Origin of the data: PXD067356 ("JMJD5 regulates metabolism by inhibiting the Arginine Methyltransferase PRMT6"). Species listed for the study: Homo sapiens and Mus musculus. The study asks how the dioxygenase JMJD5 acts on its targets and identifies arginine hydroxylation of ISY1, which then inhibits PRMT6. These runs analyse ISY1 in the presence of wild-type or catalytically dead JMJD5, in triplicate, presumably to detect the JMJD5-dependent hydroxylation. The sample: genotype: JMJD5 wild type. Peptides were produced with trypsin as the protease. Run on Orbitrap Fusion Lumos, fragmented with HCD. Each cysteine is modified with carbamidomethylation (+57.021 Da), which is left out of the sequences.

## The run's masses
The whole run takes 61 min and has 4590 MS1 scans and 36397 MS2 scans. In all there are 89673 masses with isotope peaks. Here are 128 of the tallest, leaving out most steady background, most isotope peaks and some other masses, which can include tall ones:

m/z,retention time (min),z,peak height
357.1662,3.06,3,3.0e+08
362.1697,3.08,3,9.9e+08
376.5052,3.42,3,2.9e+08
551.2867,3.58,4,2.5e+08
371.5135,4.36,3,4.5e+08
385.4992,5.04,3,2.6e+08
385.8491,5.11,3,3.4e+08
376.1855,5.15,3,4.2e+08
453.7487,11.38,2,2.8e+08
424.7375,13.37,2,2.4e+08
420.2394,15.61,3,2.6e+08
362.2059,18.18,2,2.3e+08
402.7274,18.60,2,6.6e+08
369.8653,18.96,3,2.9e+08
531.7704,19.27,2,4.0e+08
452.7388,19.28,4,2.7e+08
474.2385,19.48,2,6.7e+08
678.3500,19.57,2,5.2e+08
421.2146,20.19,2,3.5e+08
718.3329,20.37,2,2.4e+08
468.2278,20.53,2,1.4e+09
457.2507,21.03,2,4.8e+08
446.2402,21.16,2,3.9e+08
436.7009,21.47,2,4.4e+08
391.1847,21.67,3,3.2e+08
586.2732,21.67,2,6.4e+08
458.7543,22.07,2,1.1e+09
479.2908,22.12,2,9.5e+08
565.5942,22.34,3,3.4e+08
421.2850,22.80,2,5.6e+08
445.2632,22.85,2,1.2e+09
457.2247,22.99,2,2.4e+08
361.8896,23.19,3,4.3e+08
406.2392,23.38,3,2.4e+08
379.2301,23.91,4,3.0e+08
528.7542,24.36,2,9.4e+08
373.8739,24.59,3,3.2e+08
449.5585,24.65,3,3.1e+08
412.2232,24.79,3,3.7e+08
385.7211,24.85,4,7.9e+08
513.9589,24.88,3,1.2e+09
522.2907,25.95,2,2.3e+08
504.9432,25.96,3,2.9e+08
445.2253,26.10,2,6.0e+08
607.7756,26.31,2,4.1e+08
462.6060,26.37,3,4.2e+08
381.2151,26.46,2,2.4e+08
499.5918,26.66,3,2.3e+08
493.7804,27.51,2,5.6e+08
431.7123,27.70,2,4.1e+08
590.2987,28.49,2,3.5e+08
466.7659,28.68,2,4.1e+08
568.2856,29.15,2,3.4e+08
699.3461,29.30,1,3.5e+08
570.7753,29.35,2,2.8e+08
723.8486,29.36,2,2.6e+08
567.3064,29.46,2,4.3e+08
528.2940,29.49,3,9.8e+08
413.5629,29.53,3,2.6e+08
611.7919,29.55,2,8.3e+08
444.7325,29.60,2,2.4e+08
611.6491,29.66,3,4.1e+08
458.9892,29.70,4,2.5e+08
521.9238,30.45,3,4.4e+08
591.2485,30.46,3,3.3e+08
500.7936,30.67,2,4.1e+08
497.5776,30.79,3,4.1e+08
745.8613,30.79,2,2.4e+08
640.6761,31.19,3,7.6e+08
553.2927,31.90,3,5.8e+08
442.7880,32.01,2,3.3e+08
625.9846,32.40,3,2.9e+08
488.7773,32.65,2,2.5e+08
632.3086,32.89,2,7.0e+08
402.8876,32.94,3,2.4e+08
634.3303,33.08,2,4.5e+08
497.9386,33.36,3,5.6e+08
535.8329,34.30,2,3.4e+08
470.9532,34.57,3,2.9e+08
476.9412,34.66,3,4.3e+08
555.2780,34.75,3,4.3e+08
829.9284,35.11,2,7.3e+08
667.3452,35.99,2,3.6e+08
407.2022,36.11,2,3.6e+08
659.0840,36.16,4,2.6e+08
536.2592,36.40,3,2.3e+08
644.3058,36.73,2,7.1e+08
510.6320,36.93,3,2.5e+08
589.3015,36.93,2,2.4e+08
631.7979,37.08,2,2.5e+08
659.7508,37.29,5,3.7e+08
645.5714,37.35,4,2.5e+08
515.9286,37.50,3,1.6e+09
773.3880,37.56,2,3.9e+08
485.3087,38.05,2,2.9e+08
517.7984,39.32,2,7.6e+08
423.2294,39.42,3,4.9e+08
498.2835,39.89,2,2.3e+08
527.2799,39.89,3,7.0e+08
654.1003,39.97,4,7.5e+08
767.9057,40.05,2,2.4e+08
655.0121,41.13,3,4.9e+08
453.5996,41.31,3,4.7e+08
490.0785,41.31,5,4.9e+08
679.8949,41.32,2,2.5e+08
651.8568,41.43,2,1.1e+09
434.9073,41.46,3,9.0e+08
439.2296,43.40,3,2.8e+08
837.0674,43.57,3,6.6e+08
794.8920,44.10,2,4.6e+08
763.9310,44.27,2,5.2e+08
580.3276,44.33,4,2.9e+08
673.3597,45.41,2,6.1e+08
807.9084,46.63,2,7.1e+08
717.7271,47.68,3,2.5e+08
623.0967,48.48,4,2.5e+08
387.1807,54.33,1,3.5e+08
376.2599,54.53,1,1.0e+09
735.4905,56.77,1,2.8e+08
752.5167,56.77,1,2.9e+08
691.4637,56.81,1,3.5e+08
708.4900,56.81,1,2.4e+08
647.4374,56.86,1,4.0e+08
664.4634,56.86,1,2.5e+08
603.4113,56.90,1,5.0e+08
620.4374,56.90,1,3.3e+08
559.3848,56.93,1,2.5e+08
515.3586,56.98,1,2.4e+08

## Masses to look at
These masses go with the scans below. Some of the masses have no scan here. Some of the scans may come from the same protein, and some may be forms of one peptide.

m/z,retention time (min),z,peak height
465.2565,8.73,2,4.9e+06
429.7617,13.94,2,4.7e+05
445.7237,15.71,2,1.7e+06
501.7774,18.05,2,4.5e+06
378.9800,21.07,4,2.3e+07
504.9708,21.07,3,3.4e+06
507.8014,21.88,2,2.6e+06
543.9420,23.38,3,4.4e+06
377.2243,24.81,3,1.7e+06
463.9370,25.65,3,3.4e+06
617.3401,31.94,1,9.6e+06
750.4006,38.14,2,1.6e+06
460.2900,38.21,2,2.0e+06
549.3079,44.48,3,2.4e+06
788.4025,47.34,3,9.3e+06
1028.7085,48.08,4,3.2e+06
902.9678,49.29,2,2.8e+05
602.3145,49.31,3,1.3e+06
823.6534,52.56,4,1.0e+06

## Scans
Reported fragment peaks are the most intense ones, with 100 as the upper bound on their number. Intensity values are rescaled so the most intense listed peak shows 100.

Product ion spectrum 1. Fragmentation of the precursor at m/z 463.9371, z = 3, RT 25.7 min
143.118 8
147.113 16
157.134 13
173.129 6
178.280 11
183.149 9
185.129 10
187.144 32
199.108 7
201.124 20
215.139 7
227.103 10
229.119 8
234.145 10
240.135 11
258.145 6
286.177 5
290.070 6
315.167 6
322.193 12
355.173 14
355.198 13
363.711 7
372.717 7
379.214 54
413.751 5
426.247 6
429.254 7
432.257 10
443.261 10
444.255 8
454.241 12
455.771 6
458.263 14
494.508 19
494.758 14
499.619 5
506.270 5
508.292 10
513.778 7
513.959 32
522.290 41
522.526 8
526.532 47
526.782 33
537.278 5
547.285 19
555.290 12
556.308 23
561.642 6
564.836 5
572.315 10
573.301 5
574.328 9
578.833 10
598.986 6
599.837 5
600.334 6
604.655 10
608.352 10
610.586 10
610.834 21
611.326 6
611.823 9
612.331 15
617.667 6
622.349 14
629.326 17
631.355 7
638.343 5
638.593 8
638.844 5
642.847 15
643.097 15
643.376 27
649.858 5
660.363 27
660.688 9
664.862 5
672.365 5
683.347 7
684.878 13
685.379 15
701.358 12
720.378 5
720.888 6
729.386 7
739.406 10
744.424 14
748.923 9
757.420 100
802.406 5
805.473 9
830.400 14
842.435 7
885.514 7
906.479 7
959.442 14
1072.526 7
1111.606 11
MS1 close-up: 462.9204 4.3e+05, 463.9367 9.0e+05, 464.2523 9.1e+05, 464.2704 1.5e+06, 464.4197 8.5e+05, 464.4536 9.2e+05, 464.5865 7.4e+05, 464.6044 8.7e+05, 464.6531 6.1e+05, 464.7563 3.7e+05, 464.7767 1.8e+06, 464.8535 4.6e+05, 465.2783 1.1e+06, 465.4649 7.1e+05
Putative peptide: no reliable match

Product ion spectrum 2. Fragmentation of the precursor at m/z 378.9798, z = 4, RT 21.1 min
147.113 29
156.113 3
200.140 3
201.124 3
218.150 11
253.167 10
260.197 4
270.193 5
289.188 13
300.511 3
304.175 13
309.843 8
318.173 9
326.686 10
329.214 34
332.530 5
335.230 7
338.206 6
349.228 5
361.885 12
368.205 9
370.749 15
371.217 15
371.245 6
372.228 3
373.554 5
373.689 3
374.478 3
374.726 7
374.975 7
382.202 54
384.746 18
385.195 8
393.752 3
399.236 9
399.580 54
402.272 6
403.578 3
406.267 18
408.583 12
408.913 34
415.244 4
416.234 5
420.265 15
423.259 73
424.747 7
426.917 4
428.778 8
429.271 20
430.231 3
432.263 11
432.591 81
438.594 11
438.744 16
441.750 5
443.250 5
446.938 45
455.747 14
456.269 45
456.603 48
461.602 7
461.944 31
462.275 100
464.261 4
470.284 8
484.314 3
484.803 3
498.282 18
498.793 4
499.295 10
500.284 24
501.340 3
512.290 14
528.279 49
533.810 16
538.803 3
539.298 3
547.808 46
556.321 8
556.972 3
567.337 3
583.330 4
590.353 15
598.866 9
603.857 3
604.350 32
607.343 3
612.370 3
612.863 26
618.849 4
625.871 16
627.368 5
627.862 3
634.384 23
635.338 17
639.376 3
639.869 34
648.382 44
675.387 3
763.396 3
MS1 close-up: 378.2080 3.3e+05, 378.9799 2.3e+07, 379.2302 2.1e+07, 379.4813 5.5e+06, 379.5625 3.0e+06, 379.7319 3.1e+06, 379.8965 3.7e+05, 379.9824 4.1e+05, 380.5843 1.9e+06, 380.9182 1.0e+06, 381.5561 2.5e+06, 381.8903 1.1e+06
Putative peptide: LREESRRLALAAK (confidence 0.99)
Peak assignments: 147.11 [y1+ +K], 218.15 [y2+ +A], 289.19 [y3+ +A], 402.27 [y4+ +L], 329.21 [y9+++], 372.23 [y10+++ +E], 415.24 [y11+++ +E], 270.19 [b2+ +LR], 399.24 [b3+ +E], 528.28 [b4+ +E], 464.26 [b7++ +SRR], 309.84 [b7+++], 556.32 [b9++ +LA], 371.22 [b9+++], 612.86 [b10++ +L], 408.91 [b10+++], 648.38 [b11++ +A], 432.59 [b11+++], 456.27 [b12+++ +A], 200.14 [y2-H2O+], 201.12 [y2-NH3+], 484.31 [y9-H2O++], 484.80 [y9-NH3++], 253.17 [b2-NH3+], 455.75 [b7-NH3++], 512.29 [b8-NH3++], 547.81 [b9-NH3++], 603.86 [b10-H2O++], 604.35 [b10-NH3++], 639.38 [b11-H2O++], 639.87 [b11-NH3++], 675.39 [b12-NH3++], 371.25 [a3+], 500.28 [a4+], 374.48 [precursor-H2O++++], 374.73 [precursor-NH3++++], 374.98 [precursor-NH3++++ isotope], 456.60 [b12+++ isotope]
Likely interfering peptide: NRNLHQLLK/3 at m/z 379.23, with 260.20 [y2+], 385.20 [b3+], 498.28 [b4+], 501.34 [y4+], 635.34 [b5+], 763.40 [b6+]

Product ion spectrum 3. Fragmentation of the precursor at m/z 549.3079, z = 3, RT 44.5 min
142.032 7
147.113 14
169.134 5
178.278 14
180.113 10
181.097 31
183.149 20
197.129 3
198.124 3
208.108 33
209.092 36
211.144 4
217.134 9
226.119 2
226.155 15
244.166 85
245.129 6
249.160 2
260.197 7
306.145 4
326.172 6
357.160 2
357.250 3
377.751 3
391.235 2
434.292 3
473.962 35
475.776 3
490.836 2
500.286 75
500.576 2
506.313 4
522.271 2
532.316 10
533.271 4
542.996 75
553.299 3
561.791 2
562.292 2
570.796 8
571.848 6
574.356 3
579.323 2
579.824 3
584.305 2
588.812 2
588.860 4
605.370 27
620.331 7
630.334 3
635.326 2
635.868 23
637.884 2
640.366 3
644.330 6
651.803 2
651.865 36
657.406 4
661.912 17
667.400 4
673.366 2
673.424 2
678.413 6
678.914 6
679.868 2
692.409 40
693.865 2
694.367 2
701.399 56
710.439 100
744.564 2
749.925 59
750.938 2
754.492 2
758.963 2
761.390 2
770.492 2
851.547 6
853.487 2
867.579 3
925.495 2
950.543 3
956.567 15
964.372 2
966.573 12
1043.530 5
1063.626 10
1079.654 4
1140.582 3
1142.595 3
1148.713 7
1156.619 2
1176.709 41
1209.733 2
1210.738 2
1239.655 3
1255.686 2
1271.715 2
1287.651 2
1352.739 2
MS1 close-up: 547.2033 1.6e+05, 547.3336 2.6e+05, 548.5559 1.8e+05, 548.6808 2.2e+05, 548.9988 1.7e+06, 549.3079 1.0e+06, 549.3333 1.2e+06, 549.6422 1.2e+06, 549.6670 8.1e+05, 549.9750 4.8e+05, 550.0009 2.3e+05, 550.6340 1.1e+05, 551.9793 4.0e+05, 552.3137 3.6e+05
Putative peptide: FPVCIREAVSQVLK (confidence 0.99)
Peak assignments: 147.11 [y1+ +K], 260.20 [y2+ +L], 244.17 [y4++ +QV], 574.36 [y5+ +S], 673.42 [y6+ +V], 571.85 [y10++], 651.87 [y11++ +C], 701.40 [y12++ +V], 749.93 [y13++ +P], 500.29 [y13+++], 245.13 [b2+ +FP], 1287.65 [b11+], 644.33 [b11++], 693.87 [b12++ +V], 635.33 [b11-H2O++], 217.13 [a2+], 357.16 [internal-PVC], 694.37 [b12++ isotope]

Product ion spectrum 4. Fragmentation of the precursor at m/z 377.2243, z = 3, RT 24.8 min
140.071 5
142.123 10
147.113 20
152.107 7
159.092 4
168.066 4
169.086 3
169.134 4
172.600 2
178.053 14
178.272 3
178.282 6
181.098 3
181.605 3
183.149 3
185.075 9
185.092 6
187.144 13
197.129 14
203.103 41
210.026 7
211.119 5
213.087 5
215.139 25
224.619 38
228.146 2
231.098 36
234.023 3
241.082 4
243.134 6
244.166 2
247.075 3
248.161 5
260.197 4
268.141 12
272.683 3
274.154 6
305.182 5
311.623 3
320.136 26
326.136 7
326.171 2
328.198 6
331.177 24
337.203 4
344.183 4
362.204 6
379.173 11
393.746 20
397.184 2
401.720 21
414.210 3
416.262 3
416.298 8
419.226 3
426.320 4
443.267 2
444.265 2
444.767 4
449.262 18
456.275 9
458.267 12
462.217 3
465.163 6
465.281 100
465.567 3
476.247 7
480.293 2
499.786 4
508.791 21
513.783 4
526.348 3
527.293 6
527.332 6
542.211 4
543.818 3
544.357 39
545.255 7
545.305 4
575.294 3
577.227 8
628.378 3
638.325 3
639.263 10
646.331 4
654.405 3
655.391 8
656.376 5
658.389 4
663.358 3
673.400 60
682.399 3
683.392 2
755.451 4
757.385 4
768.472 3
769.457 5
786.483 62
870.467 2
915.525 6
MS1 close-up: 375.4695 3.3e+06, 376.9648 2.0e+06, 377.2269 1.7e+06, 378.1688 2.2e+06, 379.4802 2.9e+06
Putative peptide: LTELEQRIK (confidence 0.99)
Peak assignments: 147.11 [y1+ +K], 260.20 [y2+ +I], 416.30 [y3+ +R], 544.36 [y4+ +Q], 272.68 [y4++], 673.40 [y5+ +E], 337.20 [y5++], 786.48 [y6+ +L], 393.75 [y6++], 915.53 [y7+ +E], 458.27 [y7++], 508.79 [y8++ +T], 215.14 [b2+ +LT], 344.18 [b3+ +E], 870.47 [b7+], 526.35 [y4-H2O+], 527.33 [y4-NH3+], 655.39 [y5-H2O+], 656.38 [y5-NH3+], 328.20 [y5-H2O++], 768.47 [y6-H2O+], 769.46 [y6-NH3+], 449.26 [y7-H2O++], 499.79 [y8-H2O++], 197.13 [b2-H2O+], 326.17 [b3-H2O+], 187.14 [a2+], 414.21 [internal-EQR], 527.29 [internal-LEQR]

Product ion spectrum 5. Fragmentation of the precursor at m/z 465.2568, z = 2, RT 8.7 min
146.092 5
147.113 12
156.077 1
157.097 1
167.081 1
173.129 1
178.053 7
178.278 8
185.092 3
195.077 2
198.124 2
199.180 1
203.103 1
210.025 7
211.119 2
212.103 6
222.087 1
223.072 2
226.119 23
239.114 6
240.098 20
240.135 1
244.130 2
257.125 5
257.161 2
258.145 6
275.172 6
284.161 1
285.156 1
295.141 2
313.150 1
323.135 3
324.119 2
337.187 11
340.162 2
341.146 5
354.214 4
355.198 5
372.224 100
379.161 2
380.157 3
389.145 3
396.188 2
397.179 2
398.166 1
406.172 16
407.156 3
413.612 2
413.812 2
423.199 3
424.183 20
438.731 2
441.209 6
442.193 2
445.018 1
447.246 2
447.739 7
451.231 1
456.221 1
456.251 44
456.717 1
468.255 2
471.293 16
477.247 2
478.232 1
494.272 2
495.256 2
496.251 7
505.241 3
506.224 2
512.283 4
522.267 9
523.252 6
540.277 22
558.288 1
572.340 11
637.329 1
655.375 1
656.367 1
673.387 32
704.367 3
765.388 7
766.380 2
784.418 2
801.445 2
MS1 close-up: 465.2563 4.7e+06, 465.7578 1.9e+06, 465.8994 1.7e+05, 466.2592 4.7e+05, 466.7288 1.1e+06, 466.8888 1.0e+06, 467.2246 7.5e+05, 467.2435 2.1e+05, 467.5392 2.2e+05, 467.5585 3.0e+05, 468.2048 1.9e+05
Putative peptide: QQTTVPQK (confidence 0.90)
Peak assignments: 147.11 [y1+ +K], 275.17 [y2+ +Q], 372.22 [y3+ +P], 471.29 [y4+ +V], 572.34 [y5+ +T], 673.39 [y6+ +T], 801.45 [y7+ +Q], 257.13 [b2+ +QQ], 558.29 [b5+ +TTV], 257.16 [y2-H2O+], 258.15 [y2-NH3+], 354.21 [y3-H2O+], 355.20 [y3-NH3+], 655.38 [y6-H2O+], 656.37 [y6-NH3+], 784.42 [y7-NH3+], 239.11 [b2-H2O+], 240.10 [b2-NH3+], 340.16 [b3-H2O+], 341.15 [b3-NH3+], 441.21 [b4-H2O+], 442.19 [b4-NH3+], 540.28 [b5-H2O+], 637.33 [b6-H2O+], 765.39 [b7-H2O+], 766.38 [b7-NH3+], 456.25 [precursor-H2O++], 185.09 [internal-TT-H2O], 198.12 [internal-PQ-CO], 203.10 [internal-TT], 226.12 [internal-PQ]

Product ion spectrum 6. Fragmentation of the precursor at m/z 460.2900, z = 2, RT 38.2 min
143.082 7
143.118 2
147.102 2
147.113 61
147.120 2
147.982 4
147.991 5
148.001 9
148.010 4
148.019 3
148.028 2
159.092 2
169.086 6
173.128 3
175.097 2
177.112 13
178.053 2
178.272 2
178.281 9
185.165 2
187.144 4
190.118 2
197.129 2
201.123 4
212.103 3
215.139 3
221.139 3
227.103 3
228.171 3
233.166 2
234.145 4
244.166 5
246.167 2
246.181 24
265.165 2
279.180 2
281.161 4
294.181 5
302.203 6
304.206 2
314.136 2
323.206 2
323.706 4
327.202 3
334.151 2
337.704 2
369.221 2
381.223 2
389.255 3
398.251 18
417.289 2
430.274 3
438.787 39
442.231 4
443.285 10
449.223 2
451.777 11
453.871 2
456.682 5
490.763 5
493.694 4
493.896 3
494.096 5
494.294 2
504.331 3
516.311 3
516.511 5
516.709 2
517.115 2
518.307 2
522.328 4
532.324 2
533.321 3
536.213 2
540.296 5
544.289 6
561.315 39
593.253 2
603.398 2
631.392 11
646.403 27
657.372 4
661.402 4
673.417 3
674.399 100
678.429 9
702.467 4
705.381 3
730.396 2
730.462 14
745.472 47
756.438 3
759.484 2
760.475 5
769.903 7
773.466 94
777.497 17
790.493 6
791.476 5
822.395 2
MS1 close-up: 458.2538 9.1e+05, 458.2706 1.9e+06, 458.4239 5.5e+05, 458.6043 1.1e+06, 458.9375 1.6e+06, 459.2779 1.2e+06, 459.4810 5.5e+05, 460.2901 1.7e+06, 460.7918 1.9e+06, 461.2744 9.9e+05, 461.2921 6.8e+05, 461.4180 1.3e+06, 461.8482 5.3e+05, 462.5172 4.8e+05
Putative peptide: [Carbamyl]-VVRYLVK (confidence 0.90)
Peak assignments: 147.11 [y1+ +K], 246.18 [y2+ +V], 522.33 [y4+ +YL], 678.43 [y5+ +R], 777.50 [y6+ +V], 389.26 [y6++], 143.08 [b1+ +[Carbamyl]-V], 398.25 [b3+ +VR], 561.32 [b4+ +Y], 281.16 [b4++], 674.40 [b5+ +L], 337.70 [b5++], 773.47 [b6+ +V], 228.17 [y2-H2O+], 661.40 [y5-NH3+], 760.48 [y6-NH3+], 381.22 [b3-NH3+], 544.29 [b4-NH3+], 657.37 [b5-NH3+], 756.44 [b6-NH3+], 533.32 [a4+], 646.40 [a5+], 745.47 [a6+], 451.78 [precursor-NH3++], 532.32 [internal-VRYL]

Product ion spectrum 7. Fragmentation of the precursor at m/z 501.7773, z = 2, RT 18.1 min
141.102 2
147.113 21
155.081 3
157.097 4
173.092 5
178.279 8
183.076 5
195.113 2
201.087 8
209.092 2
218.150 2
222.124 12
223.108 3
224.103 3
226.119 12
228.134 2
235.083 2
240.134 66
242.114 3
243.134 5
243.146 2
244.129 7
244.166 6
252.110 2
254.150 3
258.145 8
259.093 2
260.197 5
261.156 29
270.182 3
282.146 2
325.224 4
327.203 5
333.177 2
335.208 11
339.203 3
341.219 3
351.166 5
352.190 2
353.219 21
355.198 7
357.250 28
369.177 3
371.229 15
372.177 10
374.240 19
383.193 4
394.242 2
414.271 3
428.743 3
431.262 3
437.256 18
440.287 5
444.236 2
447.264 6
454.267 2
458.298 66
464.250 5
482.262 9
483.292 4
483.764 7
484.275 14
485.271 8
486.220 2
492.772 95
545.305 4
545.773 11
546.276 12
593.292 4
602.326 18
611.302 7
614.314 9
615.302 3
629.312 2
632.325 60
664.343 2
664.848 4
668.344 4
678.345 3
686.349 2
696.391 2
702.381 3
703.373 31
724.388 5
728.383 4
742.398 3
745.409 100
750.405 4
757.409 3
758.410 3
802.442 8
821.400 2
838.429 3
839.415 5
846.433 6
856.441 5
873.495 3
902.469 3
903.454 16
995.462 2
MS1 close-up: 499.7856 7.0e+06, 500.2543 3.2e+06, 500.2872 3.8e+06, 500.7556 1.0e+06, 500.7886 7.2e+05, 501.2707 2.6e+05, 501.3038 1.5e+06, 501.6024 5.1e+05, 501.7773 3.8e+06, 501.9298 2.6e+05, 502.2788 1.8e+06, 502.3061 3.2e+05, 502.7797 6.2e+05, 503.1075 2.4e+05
Putative peptide: EKIEELNK (confidence 0.99)
Peak assignments: 147.11 [y1+ +K], 261.16 [y2+ +N], 374.24 [y3+ +L], 632.33 [y5+ +EE], 745.41 [y6+ +I], 437.26 [y7++ +K], 258.15 [b2+ +EK], 371.23 [b3+ +I], 629.31 [b5+ +EE], 742.40 [b6+ +L], 856.44 [b7+ +N], 243.15 [y2-H2O+], 244.13 [y2-NH3+], 485.27 [y4-H2O+], 614.31 [y5-H2O+], 615.30 [y5-NH3+], 728.38 [y6-NH3+], 428.74 [y7-NH3++], 240.13 [b2-H2O+], 353.22 [b3-H2O+], 482.26 [b4-H2O+], 611.30 [b5-H2O+], 724.39 [b6-H2O+], 838.43 [b7-H2O+], 839.42 [b7-NH3+], 492.77 [precursor-H2O++], 228.13 [internal-LN], 243.13 [internal-IE], 259.09 [internal-EE], 372.18 [internal-IEE], 486.22 [internal-EELN]

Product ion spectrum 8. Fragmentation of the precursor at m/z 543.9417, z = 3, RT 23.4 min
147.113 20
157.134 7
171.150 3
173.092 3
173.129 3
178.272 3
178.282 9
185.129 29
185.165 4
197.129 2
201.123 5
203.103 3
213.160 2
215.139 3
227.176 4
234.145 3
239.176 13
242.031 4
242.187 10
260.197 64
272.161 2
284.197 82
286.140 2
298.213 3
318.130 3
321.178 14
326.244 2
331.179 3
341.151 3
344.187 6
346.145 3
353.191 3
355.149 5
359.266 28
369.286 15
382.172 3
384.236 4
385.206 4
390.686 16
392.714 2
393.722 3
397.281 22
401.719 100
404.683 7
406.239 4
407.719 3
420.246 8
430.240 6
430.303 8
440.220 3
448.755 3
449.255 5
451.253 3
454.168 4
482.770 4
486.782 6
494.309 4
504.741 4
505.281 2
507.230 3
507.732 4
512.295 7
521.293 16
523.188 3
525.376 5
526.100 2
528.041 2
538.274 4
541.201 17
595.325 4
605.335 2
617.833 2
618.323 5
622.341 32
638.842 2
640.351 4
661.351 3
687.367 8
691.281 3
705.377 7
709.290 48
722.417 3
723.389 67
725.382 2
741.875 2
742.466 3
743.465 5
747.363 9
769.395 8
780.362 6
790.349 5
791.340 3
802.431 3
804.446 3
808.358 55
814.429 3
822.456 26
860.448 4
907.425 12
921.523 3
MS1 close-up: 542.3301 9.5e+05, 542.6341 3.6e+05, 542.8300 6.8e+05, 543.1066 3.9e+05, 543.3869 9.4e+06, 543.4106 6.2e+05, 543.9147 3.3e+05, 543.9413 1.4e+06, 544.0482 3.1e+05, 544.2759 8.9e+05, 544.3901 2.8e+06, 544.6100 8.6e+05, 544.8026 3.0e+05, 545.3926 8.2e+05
Putative peptide: SDNHSPAVVTTTVSSK (confidence 0.99)
Peak assignments: 147.11 [y1+ +K], 234.15 [y2+ +S], 321.18 [y3+ +S], 420.25 [y4+ +V], 521.29 [y5+ +T], 622.34 [y6+ +T], 723.39 [y7+ +T], 822.46 [y8+ +V], 921.52 [y9+ +V], 454.17 [b4+], 541.20 [b5+ +S], 709.29 [b7+ +PA], 355.15 [b7++], 808.36 [b8+ +V], 404.68 [b8++], 907.43 [b9+ +V], 504.74 [b10++ +T], 705.38 [y7-H2O+], 353.19 [y7-H2O++], 804.45 [y8-H2O+], 523.19 [b5-H2O+], 691.28 [b7-H2O+], 346.15 [b7-H2O++], 790.35 [b8-H2O+], 791.34 [b8-NH3+], 780.36 [a8+]
Likely interfering peptide: RNLQQELETQNQK/3 at m/z 543.62, with 384.24 [b3+], 512.30 [b4+], 618.32 [y5+], 640.35 [b5+], 747.36 [y6+], 769.40 [b6+], 860.45 [y7+]

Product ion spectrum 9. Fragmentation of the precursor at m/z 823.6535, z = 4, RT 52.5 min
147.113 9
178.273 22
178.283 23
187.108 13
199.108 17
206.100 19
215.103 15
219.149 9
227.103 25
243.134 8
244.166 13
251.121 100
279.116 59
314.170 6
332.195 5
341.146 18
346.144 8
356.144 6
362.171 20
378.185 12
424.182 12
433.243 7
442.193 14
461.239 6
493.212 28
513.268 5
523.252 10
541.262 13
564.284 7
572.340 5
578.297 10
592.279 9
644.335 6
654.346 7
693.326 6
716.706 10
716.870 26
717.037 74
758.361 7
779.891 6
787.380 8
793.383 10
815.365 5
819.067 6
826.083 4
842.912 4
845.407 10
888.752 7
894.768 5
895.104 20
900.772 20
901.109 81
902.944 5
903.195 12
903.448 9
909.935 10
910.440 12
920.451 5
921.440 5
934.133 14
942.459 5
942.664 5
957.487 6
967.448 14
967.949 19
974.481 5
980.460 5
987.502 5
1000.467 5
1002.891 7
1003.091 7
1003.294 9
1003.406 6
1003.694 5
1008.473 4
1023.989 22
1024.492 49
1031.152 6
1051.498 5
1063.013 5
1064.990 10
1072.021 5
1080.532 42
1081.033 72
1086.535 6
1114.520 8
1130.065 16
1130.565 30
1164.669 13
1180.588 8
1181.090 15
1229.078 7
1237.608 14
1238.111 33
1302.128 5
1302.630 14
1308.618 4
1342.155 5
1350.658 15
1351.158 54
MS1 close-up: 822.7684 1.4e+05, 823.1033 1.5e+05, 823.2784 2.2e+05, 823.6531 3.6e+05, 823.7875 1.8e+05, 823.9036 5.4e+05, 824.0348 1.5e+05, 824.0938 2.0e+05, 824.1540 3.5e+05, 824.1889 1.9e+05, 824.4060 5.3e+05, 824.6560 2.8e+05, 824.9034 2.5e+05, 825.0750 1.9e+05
Putative peptide: MFVDVPENTVILDEMTLRHMVQDCTAVK (confidence 0.99)
Peak assignments: 147.11 [y1+ +K], 578.30 [y5+], 693.33 [y6+ +D], 920.45 [y8+ +VQ], 1051.50 [y9+ +M], 779.89 [y13++], 845.41 [y14++ +M], 909.94 [y15++ +E], 967.45 [y16++ +D], 1023.99 [y17++ +L], 1080.53 [y18++ +I], 1130.07 [y19++ +V], 1180.59 [y20++ +T], 1237.61 [y21++ +N], 1302.13 [y22++ +E], 1350.66 [y23++ +P], 900.77 [y23+++], 279.12 [b2+ +MF], 378.19 [b3+ +V], 493.21 [b4+ +D], 592.28 [b5+ +V], 1072.02 [y18-NH3++], 1342.16 [y23-NH3++], 1114.52 [b10-H2O+], 251.12 [a2+], 564.28 [a5+], 314.17 [internal-VDV], 341.15 [internal-PEN], 362.17 [internal-FVD], 442.19 [internal-PENT], 461.24 [internal-FVDV], 541.26 [internal-PENTV], 654.35 [internal-PENTVI], 910.44 [y15++ isotope], 967.95 [y16++ isotope], 1024.49 [y17++ isotope], 1081.03 [y18++ isotope], 1130.57 [y19++ isotope], 1181.09 [y20++ isotope], 1238.11 [y21++ isotope], 1302.63 [y22++ isotope]

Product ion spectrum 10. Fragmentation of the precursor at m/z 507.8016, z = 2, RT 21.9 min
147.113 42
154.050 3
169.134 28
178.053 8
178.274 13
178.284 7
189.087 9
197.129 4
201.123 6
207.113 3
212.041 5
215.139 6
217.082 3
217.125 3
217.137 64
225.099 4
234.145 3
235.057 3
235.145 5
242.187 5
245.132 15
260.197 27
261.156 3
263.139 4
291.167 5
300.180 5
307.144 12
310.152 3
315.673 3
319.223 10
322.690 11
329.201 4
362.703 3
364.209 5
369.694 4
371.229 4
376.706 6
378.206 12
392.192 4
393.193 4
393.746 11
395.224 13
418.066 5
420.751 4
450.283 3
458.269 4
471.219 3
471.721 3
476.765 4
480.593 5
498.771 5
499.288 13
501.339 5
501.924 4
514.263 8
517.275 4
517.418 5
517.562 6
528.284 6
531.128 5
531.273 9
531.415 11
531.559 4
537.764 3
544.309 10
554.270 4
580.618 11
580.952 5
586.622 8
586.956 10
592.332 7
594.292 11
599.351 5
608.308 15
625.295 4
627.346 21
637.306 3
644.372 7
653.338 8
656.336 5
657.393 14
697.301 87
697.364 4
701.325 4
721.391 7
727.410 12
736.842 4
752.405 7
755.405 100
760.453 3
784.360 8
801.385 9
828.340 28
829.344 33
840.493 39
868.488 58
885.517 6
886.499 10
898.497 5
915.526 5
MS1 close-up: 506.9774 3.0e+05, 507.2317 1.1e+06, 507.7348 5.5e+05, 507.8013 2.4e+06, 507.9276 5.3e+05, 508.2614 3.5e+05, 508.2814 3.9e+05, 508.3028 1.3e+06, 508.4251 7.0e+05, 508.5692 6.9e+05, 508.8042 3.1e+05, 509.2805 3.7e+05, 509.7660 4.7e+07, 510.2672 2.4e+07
Putative peptide: VERELQLK (confidence 0.99)
Peak assignments: 147.11 [y1+ +K], 260.20 [y2+ +L], 501.34 [y4+ +LQ], 393.75 [y6++ +RE], 915.53 [y7+ +E], 458.27 [y7++], 514.26 [b4+], 627.35 [b5+ +L], 755.41 [b6+ +Q], 378.21 [b6++], 868.49 [b7+ +L], 242.19 [y2-H2O+], 371.23 [y3-NH3+], 898.50 [y7-NH3+], 369.69 [b6-NH3++], 201.12 [a2+], 599.35 [a5+], 727.41 [a6+], 840.49 [a7+], 499.29 [precursor-NH3++]

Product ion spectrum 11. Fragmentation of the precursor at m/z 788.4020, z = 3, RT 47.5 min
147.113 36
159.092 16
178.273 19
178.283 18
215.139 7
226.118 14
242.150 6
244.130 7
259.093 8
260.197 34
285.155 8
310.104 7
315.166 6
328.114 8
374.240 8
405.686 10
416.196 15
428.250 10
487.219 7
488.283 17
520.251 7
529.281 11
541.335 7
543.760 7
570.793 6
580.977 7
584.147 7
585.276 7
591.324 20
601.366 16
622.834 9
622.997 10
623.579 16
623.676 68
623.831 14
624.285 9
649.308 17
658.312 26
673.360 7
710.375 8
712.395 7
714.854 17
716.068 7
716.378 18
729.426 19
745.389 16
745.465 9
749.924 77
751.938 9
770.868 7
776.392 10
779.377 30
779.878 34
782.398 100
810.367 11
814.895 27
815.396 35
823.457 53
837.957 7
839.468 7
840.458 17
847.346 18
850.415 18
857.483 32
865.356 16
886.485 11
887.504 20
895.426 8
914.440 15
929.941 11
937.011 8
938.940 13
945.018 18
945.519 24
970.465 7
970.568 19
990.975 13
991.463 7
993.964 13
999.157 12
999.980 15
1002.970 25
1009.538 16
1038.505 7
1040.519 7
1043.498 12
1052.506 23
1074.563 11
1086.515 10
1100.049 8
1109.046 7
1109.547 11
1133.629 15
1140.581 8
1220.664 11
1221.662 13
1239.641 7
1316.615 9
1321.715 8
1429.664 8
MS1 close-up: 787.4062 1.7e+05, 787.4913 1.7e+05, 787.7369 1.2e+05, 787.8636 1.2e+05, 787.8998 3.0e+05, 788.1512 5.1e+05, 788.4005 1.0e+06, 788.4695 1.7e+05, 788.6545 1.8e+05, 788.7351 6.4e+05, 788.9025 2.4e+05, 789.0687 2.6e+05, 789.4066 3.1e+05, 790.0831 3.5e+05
Compared with scan 3, the neutral mass is about 717.28 Da heavier. The peaks in common include that scan's y1+, y2+ and y13++. Moved by the same mass, divided by the ion's charge: scan 3's b11++ to 1002.97 (b17++ here), b12++ to 1052.51 (b18++ here).
Putative peptide: ESEEDKFPVCIREAVSQVLK (confidence 0.99)
Peak assignments: 147.11 [y1+ +K], 260.20 [y2+ +L], 749.92 [y13++], 823.46 [y14++ +F], 887.50 [y15++ +K], 945.02 [y16++ +D], 1009.54 [y17++ +E], 673.36 [y17+++], 716.38 [y18+++ +E], 745.39 [y19+++ +S], 865.36 [b7+], 810.37 [b13++], 895.43 [b15++ +AV], 938.94 [b16++ +S], 1002.97 [b17++ +Q], 1052.51 [b18++ +V], 1109.05 [b19++ +L], 428.25 [y8-H2O++], 328.11 [b3-H2O+], 847.35 [b7-H2O+], 929.94 [b16-H2O++], 993.96 [b17-H2O++], 1043.50 [b18-H2O++], 1100.05 [b19-H2O++], 782.40 [precursor-H2O+++], 315.17 [internal-VSQ], 945.52 [y16++ isotope], 1109.55 [b19++ isotope]
Likely interfering peptide: SRDQHWYITQLEAAQTSYIQQINNLK/4 at m/z 787.90, with 374.24 [y3+], 488.28 [y4+], 601.37 [y5+], 624.29 [b5+], 729.43 [y6+], 857.48 [y7+], 970.57 [y8+], 1086.52 [b8+], 1133.63 [y9+], 1220.66 [y10+], 1321.72 [y11+]

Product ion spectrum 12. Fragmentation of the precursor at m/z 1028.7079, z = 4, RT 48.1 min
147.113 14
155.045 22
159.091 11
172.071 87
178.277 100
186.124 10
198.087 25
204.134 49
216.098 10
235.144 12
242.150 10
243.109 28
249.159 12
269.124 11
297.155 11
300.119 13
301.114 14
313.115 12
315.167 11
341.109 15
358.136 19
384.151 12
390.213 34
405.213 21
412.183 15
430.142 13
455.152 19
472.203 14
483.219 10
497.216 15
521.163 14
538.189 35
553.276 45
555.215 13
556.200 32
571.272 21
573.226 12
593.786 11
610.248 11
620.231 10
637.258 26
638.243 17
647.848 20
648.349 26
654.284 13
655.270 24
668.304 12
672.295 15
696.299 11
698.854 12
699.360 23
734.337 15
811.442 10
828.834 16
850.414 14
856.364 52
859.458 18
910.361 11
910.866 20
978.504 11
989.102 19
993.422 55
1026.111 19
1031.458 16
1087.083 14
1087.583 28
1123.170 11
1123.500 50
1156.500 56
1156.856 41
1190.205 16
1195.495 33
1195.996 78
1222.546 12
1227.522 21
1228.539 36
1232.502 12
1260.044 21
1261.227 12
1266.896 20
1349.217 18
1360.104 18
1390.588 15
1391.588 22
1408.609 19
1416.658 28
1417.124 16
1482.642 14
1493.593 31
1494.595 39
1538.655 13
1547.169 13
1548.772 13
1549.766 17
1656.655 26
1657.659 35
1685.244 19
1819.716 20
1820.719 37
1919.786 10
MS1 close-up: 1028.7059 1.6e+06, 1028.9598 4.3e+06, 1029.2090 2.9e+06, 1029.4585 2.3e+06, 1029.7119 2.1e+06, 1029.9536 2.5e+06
Putative peptide: not identified

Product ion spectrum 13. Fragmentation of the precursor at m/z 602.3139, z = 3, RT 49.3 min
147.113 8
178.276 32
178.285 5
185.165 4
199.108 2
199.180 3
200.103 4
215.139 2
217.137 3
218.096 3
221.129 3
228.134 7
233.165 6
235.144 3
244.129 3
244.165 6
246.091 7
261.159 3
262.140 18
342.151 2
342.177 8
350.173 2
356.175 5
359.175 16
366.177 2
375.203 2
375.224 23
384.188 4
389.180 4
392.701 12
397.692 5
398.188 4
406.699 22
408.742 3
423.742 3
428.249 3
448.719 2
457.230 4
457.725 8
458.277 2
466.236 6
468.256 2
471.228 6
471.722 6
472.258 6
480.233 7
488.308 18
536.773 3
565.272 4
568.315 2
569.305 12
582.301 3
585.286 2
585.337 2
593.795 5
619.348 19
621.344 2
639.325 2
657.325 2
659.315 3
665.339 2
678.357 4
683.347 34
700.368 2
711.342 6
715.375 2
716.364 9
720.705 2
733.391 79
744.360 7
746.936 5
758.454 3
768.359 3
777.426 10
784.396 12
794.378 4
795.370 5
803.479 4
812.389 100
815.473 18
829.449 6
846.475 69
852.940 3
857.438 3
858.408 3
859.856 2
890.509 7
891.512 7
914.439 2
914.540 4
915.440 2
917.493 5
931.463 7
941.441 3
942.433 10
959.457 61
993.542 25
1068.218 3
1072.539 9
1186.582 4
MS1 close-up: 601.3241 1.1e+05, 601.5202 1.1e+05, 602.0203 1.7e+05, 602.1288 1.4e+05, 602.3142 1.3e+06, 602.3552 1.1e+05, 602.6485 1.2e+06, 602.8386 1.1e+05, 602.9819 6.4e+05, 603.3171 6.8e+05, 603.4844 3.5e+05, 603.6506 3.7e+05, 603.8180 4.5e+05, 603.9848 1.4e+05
Putative peptide: TPRVDNEFLNMLLDK (confidence 0.99)
Peak assignments: 147.11 [y1+ +K], 262.14 [y2+ +D], 375.22 [y3+ +L], 488.31 [y4+ +L], 619.35 [y5+ +M], 733.39 [y6+ +N], 846.48 [y7+ +L], 423.74 [y7++], 993.54 [y8+ +F], 199.11 [b2+ +TP], 569.31 [b5+ +RVD], 683.35 [b6+ +N], 342.18 [b6++], 812.39 [b7+ +E], 406.70 [b7++], 959.46 [b8+ +F], 480.23 [b8++], 1072.54 [b9+ +L], 536.77 [b9++], 1186.58 [b10+ +N], 593.80 [b10++], 659.32 [b11++ +M], 244.13 [y2-H2O+], 715.38 [y6-H2O+], 716.36 [y6-NH3+], 829.45 [y7-NH3+], 665.34 [b6-H2O+], 794.38 [b7-H2O+], 795.37 [b7-NH3+], 397.69 [b7-H2O++], 398.19 [b7-NH3++], 941.44 [b8-H2O+], 942.43 [b8-NH3+], 471.23 [b8-H2O++], 471.72 [b8-NH3++], 585.29 [b10-NH3++], 784.40 [a7+], 931.46 [a8+], 218.10 [internal-NM-CO], 228.13 [internal-LN], 233.17 [internal-FL-CO], 246.09 [internal-NM], 261.16 [internal-FL], 359.18 [internal-LNM], 375.20 [internal-FLN], 468.26 [internal-PRVD], 472.26 [internal-LNML], 582.30 [internal-PRVDN], 711.34 [internal-PRVDNE]

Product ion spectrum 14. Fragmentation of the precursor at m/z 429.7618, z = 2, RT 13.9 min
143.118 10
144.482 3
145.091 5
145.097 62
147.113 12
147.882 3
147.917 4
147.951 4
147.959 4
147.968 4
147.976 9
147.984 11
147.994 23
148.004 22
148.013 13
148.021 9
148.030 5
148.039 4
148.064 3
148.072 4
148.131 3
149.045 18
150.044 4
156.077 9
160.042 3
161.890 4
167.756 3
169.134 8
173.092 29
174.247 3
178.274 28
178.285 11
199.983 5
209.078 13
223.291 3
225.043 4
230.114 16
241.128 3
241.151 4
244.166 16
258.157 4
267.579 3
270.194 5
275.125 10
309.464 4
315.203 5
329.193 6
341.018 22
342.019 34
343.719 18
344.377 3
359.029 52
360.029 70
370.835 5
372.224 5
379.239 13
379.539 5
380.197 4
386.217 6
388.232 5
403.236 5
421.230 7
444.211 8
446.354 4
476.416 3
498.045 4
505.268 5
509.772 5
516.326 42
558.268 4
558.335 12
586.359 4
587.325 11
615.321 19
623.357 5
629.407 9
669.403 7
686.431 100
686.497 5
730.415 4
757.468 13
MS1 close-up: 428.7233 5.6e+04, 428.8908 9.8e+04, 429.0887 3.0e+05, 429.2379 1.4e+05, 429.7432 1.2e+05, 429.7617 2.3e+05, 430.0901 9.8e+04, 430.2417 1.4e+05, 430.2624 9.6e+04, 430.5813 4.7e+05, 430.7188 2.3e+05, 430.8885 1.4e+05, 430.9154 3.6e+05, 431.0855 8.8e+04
Putative peptide: TAGINVRK (confidence 0.98)
Peak assignments: 147.11 [y1+ +K], 516.33 [y4+ +NVR], 629.41 [y5+ +I], 686.43 [y6+ +G], 343.72 [y6++], 757.47 [y7+ +A], 379.24 [y7++], 173.09 [b2+ +TA], 230.11 [b3+ +G], 669.40 [y6-NH3+], 145.10 [a2+]

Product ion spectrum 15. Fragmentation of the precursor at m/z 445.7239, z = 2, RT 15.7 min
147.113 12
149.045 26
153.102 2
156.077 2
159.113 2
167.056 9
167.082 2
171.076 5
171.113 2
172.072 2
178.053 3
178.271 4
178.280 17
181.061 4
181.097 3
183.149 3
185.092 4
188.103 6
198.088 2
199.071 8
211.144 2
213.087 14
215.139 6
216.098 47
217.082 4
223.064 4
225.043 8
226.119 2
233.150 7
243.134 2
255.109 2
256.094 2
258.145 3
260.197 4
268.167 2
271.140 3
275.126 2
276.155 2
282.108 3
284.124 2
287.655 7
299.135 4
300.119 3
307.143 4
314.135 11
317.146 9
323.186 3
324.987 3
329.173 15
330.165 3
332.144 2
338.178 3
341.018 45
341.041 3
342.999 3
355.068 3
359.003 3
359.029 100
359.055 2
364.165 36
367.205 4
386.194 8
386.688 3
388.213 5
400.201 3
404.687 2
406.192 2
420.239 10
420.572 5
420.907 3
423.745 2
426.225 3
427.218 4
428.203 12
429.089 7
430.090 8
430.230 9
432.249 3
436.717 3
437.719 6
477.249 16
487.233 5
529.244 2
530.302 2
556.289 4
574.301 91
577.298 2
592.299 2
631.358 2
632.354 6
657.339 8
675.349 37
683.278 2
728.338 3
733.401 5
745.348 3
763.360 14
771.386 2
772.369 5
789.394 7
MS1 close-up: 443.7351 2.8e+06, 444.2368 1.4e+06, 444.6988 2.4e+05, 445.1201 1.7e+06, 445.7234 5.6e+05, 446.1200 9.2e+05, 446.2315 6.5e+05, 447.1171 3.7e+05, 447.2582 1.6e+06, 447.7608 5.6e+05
Putative peptide: TNTPIGCK (confidence 0.99)
Peak assignments: 147.11 [y1+ +K], 307.14 [y2+ +C], 364.17 [y3+ +G], 477.25 [y4+ +I], 574.30 [y5+ +P], 287.66 [y5++], 675.35 [y6+ +T], 338.18 [y6++], 789.39 [y7+ +N], 216.10 [b2+ +TN], 317.15 [b3+ +T], 657.34 [y6-H2O+], 329.17 [y6-H2O++], 771.39 [y7-H2O+], 772.37 [y7-NH3+], 386.19 [y7-H2O++], 386.69 [y7-NH3++], 198.09 [b2-H2O+], 199.07 [b2-NH3+], 299.14 [b3-H2O+], 300.12 [b3-NH3+], 188.10 [a2+], 436.72 [precursor-H2O++], 171.11 [internal-IG], 183.15 [internal-PI-CO], 211.14 [internal-PI], 268.17 [internal-PIG]
Likely interfering peptide: KGEFPGEK/2 at m/z 446.23, with 276.16 [y2+], 430.23 [y4+], 577.30 [y5+], 745.35 [b7+], 763.36 [y7+]

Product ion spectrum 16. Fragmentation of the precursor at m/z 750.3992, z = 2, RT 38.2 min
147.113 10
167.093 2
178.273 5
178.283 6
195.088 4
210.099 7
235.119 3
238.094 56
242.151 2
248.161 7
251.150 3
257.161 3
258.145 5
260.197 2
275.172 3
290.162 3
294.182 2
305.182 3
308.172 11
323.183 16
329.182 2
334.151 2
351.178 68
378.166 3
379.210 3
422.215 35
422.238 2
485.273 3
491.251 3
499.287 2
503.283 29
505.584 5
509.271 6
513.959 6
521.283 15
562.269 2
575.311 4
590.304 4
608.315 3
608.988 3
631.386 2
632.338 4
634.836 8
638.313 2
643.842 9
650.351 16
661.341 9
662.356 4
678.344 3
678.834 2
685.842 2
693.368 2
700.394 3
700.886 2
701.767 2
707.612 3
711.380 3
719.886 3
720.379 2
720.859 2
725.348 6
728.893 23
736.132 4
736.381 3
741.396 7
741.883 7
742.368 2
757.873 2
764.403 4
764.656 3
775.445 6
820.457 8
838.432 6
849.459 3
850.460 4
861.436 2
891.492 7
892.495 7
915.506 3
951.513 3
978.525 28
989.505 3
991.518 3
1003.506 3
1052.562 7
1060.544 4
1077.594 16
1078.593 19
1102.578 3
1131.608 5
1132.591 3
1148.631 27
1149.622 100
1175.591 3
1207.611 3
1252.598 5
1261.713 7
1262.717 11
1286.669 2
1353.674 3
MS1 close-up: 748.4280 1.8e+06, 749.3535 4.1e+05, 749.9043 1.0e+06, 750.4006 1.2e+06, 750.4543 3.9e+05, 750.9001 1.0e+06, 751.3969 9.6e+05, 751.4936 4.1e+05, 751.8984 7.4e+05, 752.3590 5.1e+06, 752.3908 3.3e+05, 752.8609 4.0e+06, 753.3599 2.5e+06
Putative peptide: [Carbamyl]-GIHPTIISESFQK (confidence 0.80)
Peak assignments: 147.11 [y1+ +K], 275.17 [y2+ +Q], 422.24 [y3+ +F], 509.27 [y4+ +S], 638.31 [y5+ +E], 725.35 [y6+ +S], 838.43 [y7+ +I], 951.51 [y8+ +I], 1052.56 [y9+ +T], 1149.62 [y10+ +P], 575.31 [y10++], 1286.67 [y11+ +H], 643.84 [y11++], 351.18 [b3+ +[Carbamyl]-GIH], 662.36 [b6+ +PTI], 775.45 [b7+ +I], 991.52 [b9+ +SE], 1353.67 [b12+ +SFQ], 257.16 [y2-H2O+], 258.15 [y2-NH3+], 1131.61 [y10-H2O+], 1132.59 [y10-NH3+], 634.84 [y11-H2O++], 1060.54 [b10-H2O+], 1207.61 [b11-H2O+], 323.18 [a3+], 741.40 [precursor-H2O++], 741.88 [precursor-NH3++]

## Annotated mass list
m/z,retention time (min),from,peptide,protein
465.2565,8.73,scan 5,QQTTVPQK,POLDIP3
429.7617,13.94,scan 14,TAGINVRK,CCT4
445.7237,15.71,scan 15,TNTPIGCK,MTUS1
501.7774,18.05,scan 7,EKIEELNK,ANKRD17
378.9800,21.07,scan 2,LREESRRLALAAK,ANKRD17
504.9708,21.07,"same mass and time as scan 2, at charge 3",LREESRRLALAAK,ANKRD17
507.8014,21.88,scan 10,VERELQLK,ANKRD17
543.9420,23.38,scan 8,SDNHSPAVVTTTVSSK,ANKRD17
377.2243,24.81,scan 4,LTELEQRIK,ANKRD17
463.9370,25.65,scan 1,unlabelled,-
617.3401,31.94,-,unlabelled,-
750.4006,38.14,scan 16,[Carbamyl]-GIHPTIISESFQK (uncertain),"CCT4, if the peptide is right"
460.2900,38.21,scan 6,[Carbamyl]-VVRYLVK,ANKRD17
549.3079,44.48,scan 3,FPVCIREAVSQVLK,SOX9
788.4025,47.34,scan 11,ESEEDKFPVCIREAVSQVLK,SOX9
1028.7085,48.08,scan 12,unlabelled,-
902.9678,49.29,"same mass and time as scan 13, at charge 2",TPRVDNEFLNMLLDK,SUGP2
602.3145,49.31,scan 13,TPRVDNEFLNMLLDK,SUGP2
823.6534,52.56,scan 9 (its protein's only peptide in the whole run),MFVDVPENTVILDEMTLRHMVQDCTAVK,CCSER2 (rests on one peptide)

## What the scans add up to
- Scans 2, 4, 6, 7, 8 and 10: 6 peptides of Ankyrin repeat domain-containing protein 17 (ANKRD17, O75179). These scans cover residues 815-823, 846-853, 872-879, 1401-1407, 1468-1480 and 1635-1650 of its 2603 residues.
- Scans 3 and 11: 2 peptides of Transcription factor SOX-9 (SOX9, P48436). These scans cover residues 63-82 of its 509 residues.